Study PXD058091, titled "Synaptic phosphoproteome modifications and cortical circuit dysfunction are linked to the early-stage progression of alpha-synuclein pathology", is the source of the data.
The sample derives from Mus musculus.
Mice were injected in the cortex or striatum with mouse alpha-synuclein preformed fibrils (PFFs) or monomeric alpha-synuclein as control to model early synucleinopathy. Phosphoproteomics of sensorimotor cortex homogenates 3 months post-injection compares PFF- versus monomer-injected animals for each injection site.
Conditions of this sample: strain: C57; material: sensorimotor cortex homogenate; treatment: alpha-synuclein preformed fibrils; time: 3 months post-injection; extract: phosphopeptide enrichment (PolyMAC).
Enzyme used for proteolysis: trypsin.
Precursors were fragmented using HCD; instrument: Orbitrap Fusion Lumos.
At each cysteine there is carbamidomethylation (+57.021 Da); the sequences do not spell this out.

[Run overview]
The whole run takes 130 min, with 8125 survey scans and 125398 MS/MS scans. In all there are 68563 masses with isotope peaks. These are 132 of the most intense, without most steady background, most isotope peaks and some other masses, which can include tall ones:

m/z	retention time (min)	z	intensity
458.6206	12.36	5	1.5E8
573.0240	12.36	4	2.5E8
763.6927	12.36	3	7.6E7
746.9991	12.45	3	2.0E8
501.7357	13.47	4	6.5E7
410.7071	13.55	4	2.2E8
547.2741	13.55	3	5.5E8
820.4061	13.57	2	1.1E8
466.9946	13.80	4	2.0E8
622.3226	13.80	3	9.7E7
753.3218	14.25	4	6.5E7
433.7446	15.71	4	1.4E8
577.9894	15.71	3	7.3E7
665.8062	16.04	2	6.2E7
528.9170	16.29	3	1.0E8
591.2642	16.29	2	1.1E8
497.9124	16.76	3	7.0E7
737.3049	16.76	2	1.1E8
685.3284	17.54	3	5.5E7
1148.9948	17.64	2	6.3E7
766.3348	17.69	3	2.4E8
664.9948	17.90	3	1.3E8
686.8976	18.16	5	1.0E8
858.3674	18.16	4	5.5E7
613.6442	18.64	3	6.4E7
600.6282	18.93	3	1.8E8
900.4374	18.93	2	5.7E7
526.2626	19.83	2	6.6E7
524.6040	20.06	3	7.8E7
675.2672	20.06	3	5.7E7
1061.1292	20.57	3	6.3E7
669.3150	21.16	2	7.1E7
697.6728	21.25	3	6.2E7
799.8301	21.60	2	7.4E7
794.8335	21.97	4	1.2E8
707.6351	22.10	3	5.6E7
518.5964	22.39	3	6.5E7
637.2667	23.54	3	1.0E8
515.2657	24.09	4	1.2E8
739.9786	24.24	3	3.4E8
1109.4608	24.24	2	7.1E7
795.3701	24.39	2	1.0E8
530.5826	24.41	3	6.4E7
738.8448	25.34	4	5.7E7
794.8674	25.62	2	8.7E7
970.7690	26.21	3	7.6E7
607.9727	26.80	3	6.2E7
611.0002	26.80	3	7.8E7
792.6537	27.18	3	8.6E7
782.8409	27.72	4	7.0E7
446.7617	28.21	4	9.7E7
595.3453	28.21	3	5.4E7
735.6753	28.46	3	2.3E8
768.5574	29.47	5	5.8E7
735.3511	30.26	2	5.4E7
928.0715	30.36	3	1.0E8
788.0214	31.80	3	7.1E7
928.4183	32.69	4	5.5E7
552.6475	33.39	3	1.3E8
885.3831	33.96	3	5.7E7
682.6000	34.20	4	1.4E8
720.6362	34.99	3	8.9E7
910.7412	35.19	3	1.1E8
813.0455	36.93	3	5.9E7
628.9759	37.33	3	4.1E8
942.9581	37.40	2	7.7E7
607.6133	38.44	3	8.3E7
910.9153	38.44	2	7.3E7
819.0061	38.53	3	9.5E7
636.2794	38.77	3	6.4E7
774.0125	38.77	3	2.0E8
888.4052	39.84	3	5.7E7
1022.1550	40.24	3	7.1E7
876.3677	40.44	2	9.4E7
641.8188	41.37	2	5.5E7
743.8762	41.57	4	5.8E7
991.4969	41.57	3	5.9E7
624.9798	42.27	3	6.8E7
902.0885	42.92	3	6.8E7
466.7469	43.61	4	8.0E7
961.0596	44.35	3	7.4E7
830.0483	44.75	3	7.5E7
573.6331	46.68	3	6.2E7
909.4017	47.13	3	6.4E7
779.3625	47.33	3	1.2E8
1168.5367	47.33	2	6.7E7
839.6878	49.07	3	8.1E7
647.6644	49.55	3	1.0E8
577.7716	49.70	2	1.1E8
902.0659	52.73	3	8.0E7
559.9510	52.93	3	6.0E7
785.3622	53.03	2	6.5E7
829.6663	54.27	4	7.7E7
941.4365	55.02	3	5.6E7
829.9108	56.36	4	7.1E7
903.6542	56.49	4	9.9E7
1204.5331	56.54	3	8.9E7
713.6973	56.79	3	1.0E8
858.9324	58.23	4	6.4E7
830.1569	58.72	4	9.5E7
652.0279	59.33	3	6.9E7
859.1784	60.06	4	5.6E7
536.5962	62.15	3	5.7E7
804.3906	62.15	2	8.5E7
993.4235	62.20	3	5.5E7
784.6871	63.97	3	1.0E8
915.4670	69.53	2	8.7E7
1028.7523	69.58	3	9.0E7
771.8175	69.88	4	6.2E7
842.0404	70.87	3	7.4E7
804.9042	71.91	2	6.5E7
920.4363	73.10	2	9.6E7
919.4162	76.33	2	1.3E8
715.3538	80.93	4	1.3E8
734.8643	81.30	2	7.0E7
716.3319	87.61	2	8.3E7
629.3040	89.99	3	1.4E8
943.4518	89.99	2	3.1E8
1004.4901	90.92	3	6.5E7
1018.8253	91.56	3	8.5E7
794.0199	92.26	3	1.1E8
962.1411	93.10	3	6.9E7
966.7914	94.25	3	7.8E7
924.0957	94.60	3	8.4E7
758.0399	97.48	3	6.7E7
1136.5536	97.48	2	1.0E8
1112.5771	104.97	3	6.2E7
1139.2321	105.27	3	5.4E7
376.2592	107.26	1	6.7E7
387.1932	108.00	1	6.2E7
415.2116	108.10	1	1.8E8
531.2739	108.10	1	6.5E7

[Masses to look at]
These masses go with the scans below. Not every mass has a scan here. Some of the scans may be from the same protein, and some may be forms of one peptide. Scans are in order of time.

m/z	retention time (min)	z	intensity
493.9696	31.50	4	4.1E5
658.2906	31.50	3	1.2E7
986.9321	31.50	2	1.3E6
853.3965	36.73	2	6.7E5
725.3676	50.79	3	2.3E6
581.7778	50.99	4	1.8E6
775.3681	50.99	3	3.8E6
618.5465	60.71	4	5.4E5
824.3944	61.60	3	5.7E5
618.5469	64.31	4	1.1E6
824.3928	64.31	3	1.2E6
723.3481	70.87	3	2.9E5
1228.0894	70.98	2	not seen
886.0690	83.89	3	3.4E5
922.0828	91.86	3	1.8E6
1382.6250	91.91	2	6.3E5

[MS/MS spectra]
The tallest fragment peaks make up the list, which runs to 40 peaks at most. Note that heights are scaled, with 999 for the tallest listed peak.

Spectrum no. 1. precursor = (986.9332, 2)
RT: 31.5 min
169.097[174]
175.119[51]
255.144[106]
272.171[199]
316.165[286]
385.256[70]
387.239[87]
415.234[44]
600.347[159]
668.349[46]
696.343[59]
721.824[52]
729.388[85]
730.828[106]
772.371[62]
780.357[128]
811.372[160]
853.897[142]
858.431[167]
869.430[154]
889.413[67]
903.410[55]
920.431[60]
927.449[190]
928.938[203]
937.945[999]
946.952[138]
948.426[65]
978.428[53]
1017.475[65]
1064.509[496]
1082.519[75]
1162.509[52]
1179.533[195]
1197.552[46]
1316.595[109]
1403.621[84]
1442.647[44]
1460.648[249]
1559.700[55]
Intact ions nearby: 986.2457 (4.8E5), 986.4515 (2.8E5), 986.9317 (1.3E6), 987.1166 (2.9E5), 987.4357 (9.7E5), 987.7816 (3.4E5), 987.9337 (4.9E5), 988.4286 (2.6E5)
Ion assignments:
175.119 → y1+ +R
272.171 → y2+ +P
385.256 → y3+ +L
600.347 → y5+ +SQ
729.388 → y6+ +E
858.431 → y7+ +E
169.097 → b2+ +PA
316.165 → b3+ +F
415.234 → b4+ +V
696.343 → b7+ +GSH
811.372 → b8+ +D
948.426 → b9+ +H
255.144 → y2-NH3+
927.449 → y8-H3PO4+
1064.509 → y9-H3PO4+
1179.533 → y10-H3PO4+
1316.595 → y11-H3PO4+
1403.621 → y12-H3PO4+
1460.648 → y13-H3PO4+
730.828 → y13-H3PO4++
780.357 → y14-H3PO4++
853.897 → y15-H3PO4++
889.413 → y16-H3PO4++
387.239 → a4+
668.349 → a7+
920.431 → a9+
937.945 → precursor-H3PO4++
Peptide: PAFVGSHDHS(+79.97)EESQLPR [99%]
Protein: Dickkopf-related protein 3 (Dkk3, Q9QUN9)

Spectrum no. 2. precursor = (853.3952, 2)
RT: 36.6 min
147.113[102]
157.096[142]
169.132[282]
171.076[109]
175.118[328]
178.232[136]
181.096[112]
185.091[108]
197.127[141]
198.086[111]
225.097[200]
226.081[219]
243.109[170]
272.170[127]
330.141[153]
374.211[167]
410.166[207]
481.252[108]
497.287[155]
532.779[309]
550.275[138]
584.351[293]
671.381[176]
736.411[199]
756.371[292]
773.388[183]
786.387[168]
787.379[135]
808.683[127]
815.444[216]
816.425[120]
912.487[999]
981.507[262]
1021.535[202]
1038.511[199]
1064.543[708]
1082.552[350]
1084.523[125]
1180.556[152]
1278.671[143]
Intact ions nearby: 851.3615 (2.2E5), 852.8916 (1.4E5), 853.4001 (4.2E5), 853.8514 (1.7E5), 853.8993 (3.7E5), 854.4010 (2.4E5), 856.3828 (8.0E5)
Ion assignments:
175.118 → y1+ +R
374.211 → y3+ +AQ
584.351 → y5+ +PL
671.381 → y6+ +S
815.444 → y8+ +GS
912.487 → y9+ +P
1180.556 → y11+ +TS(+79.97)
243.109 → b2+ +QN
330.141 → b3+ +S
981.507 → y10-H3PO4+
1082.552 → y11-H3PO4+
1278.671 → y13-H3PO4+
225.097 → b2-H2O+
226.081 → b2-NH3+
410.166 → b4-NH3+
157.096 → SP-CO internal
169.132 → PV-CO internal
185.091 → SP internal
197.127 → PV internal
Peptide: QNSPVTS(+79.97)PGSSPLAQR [90%]
Protein: E3 ubiquitin-protein ligase CBL-B (Cblb, Q3TTA7)

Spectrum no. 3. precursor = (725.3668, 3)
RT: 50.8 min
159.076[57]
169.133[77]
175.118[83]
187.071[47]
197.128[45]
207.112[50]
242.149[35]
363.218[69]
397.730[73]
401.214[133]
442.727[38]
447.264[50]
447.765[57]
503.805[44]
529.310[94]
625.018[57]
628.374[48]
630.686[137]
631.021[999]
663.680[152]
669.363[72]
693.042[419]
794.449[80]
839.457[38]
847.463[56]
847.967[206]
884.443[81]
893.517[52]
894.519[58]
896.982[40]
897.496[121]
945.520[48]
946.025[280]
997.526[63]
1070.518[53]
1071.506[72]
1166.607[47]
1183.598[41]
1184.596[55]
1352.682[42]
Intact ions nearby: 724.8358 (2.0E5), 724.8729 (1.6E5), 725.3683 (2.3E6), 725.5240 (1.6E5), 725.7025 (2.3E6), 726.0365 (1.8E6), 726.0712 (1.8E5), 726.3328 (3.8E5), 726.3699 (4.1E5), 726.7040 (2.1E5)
Ion assignments:
175.118 → y1+ +R
884.443 → y7+
442.727 → y7++
997.526 → y8+ +I
794.449 → b7-H3PO4+
397.730 → b7-H3PO4++
Peptide: REVNT(+79.97)VLADVIKHMTPDR [60%]; alternatively ADPVS(+79.97)LRNSELVSPVKPER picked at isotope +1 [20%]
Protein: VPS35 endosomal protein-sorting factor-like (Vps35l, Q8BWQ6), if the peptide is right

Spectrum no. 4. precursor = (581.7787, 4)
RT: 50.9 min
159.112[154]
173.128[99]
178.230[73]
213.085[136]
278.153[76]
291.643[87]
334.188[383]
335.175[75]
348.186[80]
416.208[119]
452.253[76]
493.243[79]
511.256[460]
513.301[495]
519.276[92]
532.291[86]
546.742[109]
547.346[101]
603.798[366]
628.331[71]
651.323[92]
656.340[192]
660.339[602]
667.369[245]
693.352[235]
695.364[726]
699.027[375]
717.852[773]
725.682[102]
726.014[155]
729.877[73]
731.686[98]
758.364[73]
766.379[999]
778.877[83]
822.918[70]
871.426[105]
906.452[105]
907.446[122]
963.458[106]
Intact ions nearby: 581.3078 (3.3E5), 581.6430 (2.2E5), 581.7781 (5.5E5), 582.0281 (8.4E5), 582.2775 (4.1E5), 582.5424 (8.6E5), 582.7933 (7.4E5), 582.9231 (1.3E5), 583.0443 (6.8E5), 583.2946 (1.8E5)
Ion assignments:
278.153 → y2+ +MK
335.175 → y3+ +G
493.243 → y5+ +GT
963.458 → y10+
603.798 → y12++ +SR
660.339 → y13++ +L
717.852 → y14++ +D
766.379 → y15++ +P
511.256 → y15+++
822.918 → y16++ +L
731.686 → y20+++
416.208 → b3+ +MQR
291.643 → b5-H3PO4++
695.364 → b6-H3PO4+
348.186 → b6-H3PO4++
907.446 → b8-H3PO4+
213.085 → PD internal
Peptide: MQRPS(+79.97)LPDLSRPNTASGTGMK [99%]
Protein: WAS/WASL-interacting protein family member 2 (Wipf2, Q6PEV3)

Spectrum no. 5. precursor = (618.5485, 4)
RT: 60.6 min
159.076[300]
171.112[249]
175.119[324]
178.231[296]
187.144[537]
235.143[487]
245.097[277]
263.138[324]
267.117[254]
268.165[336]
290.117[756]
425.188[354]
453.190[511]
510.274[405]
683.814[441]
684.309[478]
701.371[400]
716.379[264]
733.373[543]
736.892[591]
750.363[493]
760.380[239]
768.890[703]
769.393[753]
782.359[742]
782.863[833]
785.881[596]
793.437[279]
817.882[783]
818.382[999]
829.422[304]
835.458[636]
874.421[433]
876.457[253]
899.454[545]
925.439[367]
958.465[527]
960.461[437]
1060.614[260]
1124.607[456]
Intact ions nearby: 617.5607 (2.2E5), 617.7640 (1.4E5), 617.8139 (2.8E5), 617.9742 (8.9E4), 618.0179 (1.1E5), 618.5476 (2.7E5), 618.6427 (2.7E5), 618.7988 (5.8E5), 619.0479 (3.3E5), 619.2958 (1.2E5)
Ion assignments:
175.119 → y1+ +R
899.454 → y7+
1124.607 → y9+ +PK
782.359 → y13++
817.882 → y14++ +A
874.421 → y15++ +L
960.461 → y17++ +AT
159.076 → b2+ +TG
290.117 → b3+ +M
835.458 → y7-CH4SO+
1060.614 → y9-CH4SO+
733.373 → y13-H3PO4++
750.363 → y13-CH4SO++
768.890 → y14-H3PO4++
785.881 → y14-CH4SO++
769.393 → y14-H3PO4++ iso1
782.863 → y13++ iso1
818.382 → y14++ iso1
Peptide: TGMYVATLAGSQS(+79.97)PKPLMVHM(+15.99)R [65%]; alternatively TGMYVATLAGS(+79.97)QSPKPLMVHM(+15.99)R [10%]; alternatively TGMYVATLAGS(+79.97)QSPKPLM(+15.99)VHMR [10%]
Protein: Sodium-dependent proline transporter (Slc6a7, Q6PGE7)

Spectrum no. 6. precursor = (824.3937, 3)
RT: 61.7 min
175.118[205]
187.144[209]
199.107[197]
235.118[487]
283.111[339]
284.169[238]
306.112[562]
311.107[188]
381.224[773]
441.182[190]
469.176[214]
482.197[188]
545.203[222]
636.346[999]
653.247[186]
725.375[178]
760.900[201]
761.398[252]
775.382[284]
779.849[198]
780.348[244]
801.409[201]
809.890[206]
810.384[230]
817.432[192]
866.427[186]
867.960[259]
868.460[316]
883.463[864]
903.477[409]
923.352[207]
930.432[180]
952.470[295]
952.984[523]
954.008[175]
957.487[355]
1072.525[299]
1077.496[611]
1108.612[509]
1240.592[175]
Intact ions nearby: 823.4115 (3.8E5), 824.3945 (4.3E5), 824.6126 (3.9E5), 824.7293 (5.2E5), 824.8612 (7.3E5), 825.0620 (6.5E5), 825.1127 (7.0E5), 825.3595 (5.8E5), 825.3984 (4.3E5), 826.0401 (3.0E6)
Ion assignments:
175.118 → y1+ +R
883.463 → y7+
1108.612 → y9+ +PK
809.890 → y14++
866.427 → y15++ +L
952.470 → y17++ +AT
306.112 → b3+ +TGM(+15.99)
469.176 → b4+ +Y
725.375 → y13-H3PO4++
760.900 → y14-H3PO4++
817.432 → y15-H3PO4++
867.960 → y16-H3PO4++
903.477 → y17-H3PO4++
441.182 → a4+
761.398 → y14-H3PO4++ iso1
868.460 → y16-H3PO4++ iso1
Peptide: TGM(+15.99)YVATLAGSQS(+79.97)PKPLMVHMR [75%]; alternatively TGM(+15.99)YVATLAGS(+79.97)QSPKPLMVHMR [15%]
Protein: Sodium-dependent proline transporter (Slc6a7, Q6PGE7)

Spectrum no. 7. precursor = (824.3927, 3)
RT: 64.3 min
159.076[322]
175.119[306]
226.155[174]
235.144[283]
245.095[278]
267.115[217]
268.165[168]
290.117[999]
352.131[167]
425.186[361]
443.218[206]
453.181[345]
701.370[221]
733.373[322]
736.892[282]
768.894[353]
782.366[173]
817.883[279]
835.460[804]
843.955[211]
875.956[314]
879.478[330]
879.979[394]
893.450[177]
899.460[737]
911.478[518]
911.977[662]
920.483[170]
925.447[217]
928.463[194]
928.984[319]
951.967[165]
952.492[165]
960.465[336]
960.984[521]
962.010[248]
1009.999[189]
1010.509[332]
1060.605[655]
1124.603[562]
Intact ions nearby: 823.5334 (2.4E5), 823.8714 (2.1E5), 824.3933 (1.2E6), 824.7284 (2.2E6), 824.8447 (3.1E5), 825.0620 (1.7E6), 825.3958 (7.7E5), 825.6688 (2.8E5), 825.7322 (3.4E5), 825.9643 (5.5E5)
Ion assignments:
175.119 → y1+ +R
443.218 → y3+ +HM
899.460 → y7+
1124.603 → y9+ +PK
782.366 → y13++
817.883 → y14++ +A
960.465 → y17++ +ATL
1009.999 → y18++ +V
159.076 → b2+ +TG
290.117 → b3+ +M
453.181 → b4+ +Y
835.460 → y7-CH4SO+
1060.605 → y9-CH4SO+
733.373 → y13-H3PO4++
768.894 → y14-H3PO4++
875.956 → y16-H3PO4++
911.478 → y17-H3PO4++
928.463 → y17-CH4SO++
425.186 → a4+
226.155 → PK internal
352.131 → GMY internal
911.977 → y17-H3PO4++ iso1
1010.509 → y18++ iso1
Peptide: TGMYVATLAGSQS(+79.97)PKPLM(+15.99)VHMR [85%]; alternatively TGMYVATLAGS(+79.97)QSPKPLM(+15.99)VHMR [15%]
Protein: Sodium-dependent proline transporter (Slc6a7, Q6PGE7)

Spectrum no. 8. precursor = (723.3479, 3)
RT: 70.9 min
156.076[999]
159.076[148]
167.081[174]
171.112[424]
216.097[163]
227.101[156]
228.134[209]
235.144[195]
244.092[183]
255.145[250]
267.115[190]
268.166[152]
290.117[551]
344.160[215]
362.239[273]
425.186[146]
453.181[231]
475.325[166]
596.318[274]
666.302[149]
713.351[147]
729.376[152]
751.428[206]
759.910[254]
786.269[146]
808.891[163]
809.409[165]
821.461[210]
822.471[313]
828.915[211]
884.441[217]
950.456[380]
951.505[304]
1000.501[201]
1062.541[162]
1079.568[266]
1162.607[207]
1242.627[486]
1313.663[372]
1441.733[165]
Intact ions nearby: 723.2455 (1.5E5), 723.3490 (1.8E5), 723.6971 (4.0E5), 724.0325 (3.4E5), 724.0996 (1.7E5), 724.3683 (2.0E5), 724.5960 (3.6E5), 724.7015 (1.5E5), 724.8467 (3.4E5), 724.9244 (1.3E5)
Against scan 7, the neutral mass is about 303.13 Da lighter. Shared peaks include that scan's b2+, b3+ and b4+. Shifted by that mass, divided by the ion's charge: that scan's y7+ to 596.318 (y5+ here), y9+ to 821.461 (y7+ here), y14++ to 666.302 (y12++ here), y17++ to 808.891 (y15++ here).
Ion assignments:
156.076 → y1+ +H
255.145 → y2+ +V
596.318 → y5+ +PLM
821.461 → y7+ +PK
666.302 → y12++
808.891 → y15++ +ATL
159.076 → b2+ +TG
290.117 → b3+ +M
453.181 → b4+ +Y
1162.607 → y11-H3PO4+
759.910 → y15-H3PO4++
425.186 → a4+
216.097 → AGS internal
Peptide: TGMYVATLAGSQS(+79.97)PKPLMVH [90%]; alternatively TGMYVATLAGS(+79.97)QSPKPLMVH [10%]
Protein: Sodium-dependent proline transporter (Slc6a7, Q6PGE7)

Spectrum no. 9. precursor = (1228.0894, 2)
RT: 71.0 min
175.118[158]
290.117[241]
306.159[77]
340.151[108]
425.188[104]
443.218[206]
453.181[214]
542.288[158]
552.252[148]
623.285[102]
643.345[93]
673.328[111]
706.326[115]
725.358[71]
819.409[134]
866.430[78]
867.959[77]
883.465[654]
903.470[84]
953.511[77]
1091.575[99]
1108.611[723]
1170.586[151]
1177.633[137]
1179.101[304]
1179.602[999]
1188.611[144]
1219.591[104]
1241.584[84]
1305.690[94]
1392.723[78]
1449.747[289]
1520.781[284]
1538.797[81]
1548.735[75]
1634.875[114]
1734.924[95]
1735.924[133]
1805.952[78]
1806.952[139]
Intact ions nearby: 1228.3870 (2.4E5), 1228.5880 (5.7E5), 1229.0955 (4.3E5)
Relative to scan 7, the neutral mass is about 15.99 Da lighter. The peaks in common include scan 7's b3+, b4+, y1+ and y3+. Moved by the same mass: that scan's y7+ to 883.465, y9+ to 1108.611.
Ion assignments:
175.118 → y1+ +R
306.159 → y2+ +M
443.218 → y3+ +H
542.288 → y4+ +V
673.328 → y5+ +M
883.465 → y7+ +PL
1108.611 → y9+ +PK
866.430 → y15++
290.117 → b3+ +TGM
453.181 → b4+ +Y
552.252 → b5+ +V
623.285 → b6+ +A
1091.575 → y9-NH3+
1177.633 → y10-H3PO4+
1305.690 → y11-H3PO4+
1392.723 → y12-H3PO4+
1449.747 → y13-H3PO4+
1520.781 → y14-H3PO4+
1734.924 → y16-H3PO4+
867.959 → y16-H3PO4++
1805.952 → y17-H3PO4+
903.470 → y17-H3PO4++
706.326 → b7-H2O+
819.409 → b8-H2O+
425.188 → a4+
1179.101 → precursor-H3PO4++
1735.924 → y16-H3PO4+ iso1
1806.952 → y17-H3PO4+ iso1
Peptide: TGMYVATLAGSQS(+79.97)PKPLMVHMR [98%]
Protein: Sodium-dependent proline transporter (Slc6a7, Q6PGE7)

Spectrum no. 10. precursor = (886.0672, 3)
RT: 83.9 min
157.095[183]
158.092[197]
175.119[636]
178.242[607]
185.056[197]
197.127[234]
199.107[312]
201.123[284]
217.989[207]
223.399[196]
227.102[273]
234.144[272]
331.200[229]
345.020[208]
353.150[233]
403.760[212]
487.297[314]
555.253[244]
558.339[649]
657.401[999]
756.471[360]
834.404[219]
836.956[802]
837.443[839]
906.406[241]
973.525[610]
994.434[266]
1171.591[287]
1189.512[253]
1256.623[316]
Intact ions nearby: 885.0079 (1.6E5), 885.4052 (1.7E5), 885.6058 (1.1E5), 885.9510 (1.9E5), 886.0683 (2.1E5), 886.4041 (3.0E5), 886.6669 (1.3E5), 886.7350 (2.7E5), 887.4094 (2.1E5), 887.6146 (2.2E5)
Ion assignments:
175.119 → y1+ +R
487.297 → y5+
558.339 → y6+ +A
657.401 → y7+ +V
756.471 → y8+ +V
973.525 → y10+ +GC
158.092 → y1-NH3+
Peptide: GAAS(+79.97)STDSLDTLSNGPEGCVVAAVAAR [20%]; alternatively GAASS(+79.97)TDSLDTLSNGPEGCVVAAVAAR [20%]; alternatively GAASSTDS(+79.97)LDTLSNGPEGCVVAAVAAR [15%]; alternatively GAASSTDSLDTLS(+79.97)NGPEGCVVAAVAAR [10%]
Protein: Neurofilament heavy polypeptide (Nefh, P19246), if the peptide is right

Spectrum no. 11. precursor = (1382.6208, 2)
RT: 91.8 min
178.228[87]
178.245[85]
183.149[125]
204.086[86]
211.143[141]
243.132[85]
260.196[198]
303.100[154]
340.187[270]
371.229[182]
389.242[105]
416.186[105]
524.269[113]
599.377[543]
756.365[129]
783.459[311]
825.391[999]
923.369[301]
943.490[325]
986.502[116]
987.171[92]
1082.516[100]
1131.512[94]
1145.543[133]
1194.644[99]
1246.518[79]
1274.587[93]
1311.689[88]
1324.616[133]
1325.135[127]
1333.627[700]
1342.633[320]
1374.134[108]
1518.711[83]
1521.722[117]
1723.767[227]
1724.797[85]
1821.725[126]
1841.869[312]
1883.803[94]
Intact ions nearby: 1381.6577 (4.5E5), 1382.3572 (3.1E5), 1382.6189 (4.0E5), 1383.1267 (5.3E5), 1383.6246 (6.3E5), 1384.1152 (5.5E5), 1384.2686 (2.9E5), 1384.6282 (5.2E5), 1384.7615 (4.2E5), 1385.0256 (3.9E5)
Ion assignments:
260.196 → y2+ +LK
389.242 → y3+ +E
599.377 → y5+ +PL
783.459 → y7+ +PS
943.490 → y8+ +C
1145.543 → y10+ +SD
1274.587 → y11+ +E
1518.711 → y13+ +ML
1841.869 → y16+ +PPE
1131.512 → y19++ +PRS(+79.97)
303.100 → b2+ +(+42.01)-ME
416.186 → b3+ +L
756.365 → b6+ +SPR
923.369 → b7+ +S(+79.97)
1246.518 → b10+ +PPE
1821.725 → b15+
371.229 → y3-H2O+
1082.516 → y19-H3PO4++
825.391 → b7-H3PO4+
1521.722 → b13-H3PO4+
1723.767 → b15-H3PO4+
1883.803 → b16-H3PO4+
1333.627 → precursor-H3PO4++
183.149 → PL-CO internal
211.143 → PL internal
243.132 → EL internal
340.187 → PLE internal
524.269 → PSPLE internal
Peptide: (+42.01)-MELSPRS(+79.97)PPEMLESDCPSPLELK [98%]
Protein: Dual specificity calcium/calmodulin-dependent 3',5'-cyclic nucleotide phosphodiesterase 1B (Pde1b, Q01065)

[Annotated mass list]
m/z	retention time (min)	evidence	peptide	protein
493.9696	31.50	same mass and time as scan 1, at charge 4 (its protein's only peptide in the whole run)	PAFVGSHDHS(+79.97)EESQLPR	Dkk3 (rests on one peptide)
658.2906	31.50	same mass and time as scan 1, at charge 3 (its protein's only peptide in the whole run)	PAFVGSHDHS(+79.97)EESQLPR	Dkk3 (rests on one peptide)
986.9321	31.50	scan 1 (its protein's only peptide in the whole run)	PAFVGSHDHS(+79.97)EESQLPR	Dkk3 (rests on one peptide)
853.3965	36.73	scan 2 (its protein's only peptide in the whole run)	QNSPVTS(+79.97)PGSSPLAQR	Cblb (rests on one peptide)
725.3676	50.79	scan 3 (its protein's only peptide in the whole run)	REVNT(+79.97)VLADVIKHMTPDR (uncertain)	Vps35l, if the peptide is right (rests on one peptide)
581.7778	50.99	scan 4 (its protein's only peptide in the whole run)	MQRPS(+79.97)LPDLSRPNTASGTGMK	Wipf2 (rests on one peptide)
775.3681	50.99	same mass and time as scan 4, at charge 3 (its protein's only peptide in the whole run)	MQRPS(+79.97)LPDLSRPNTASGTGMK	Wipf2 (rests on one peptide)
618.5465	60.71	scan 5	TGMYVATLAGSQS(+79.97)PKPLMVHM(+15.99)R (site uncertain)	Slc6a7
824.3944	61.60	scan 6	TGM(+15.99)YVATLAGSQS(+79.97)PKPLMVHMR (site uncertain)	Slc6a7
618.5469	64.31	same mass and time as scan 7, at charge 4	TGMYVATLAGSQS(+79.97)PKPLM(+15.99)VHMR (site uncertain)	Slc6a7
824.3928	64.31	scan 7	TGMYVATLAGSQS(+79.97)PKPLM(+15.99)VHMR (site uncertain)	Slc6a7
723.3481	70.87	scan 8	TGMYVATLAGSQS(+79.97)PKPLMVH (site uncertain)	Slc6a7
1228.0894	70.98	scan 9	TGMYVATLAGSQS(+79.97)PKPLMVHMR	Slc6a7
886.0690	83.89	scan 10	GAAS(+79.97)STDSLDTLSNGPEGCVVAAVAAR (only a guess)	Nefh, if the peptide is right
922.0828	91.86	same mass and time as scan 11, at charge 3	(+42.01)-MELSPRS(+79.97)PPEMLESDCPSPLELK	Pde1b
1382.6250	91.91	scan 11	(+42.01)-MELSPRS(+79.97)PPEMLESDCPSPLELK	Pde1b

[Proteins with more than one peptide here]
- Scans 5, 6, 7, 8 and 9: 2 peptides of Sodium-dependent proline transporter (Slc6a7, Q6PGE7). These scans cover residues 588-609 of its 637 residues.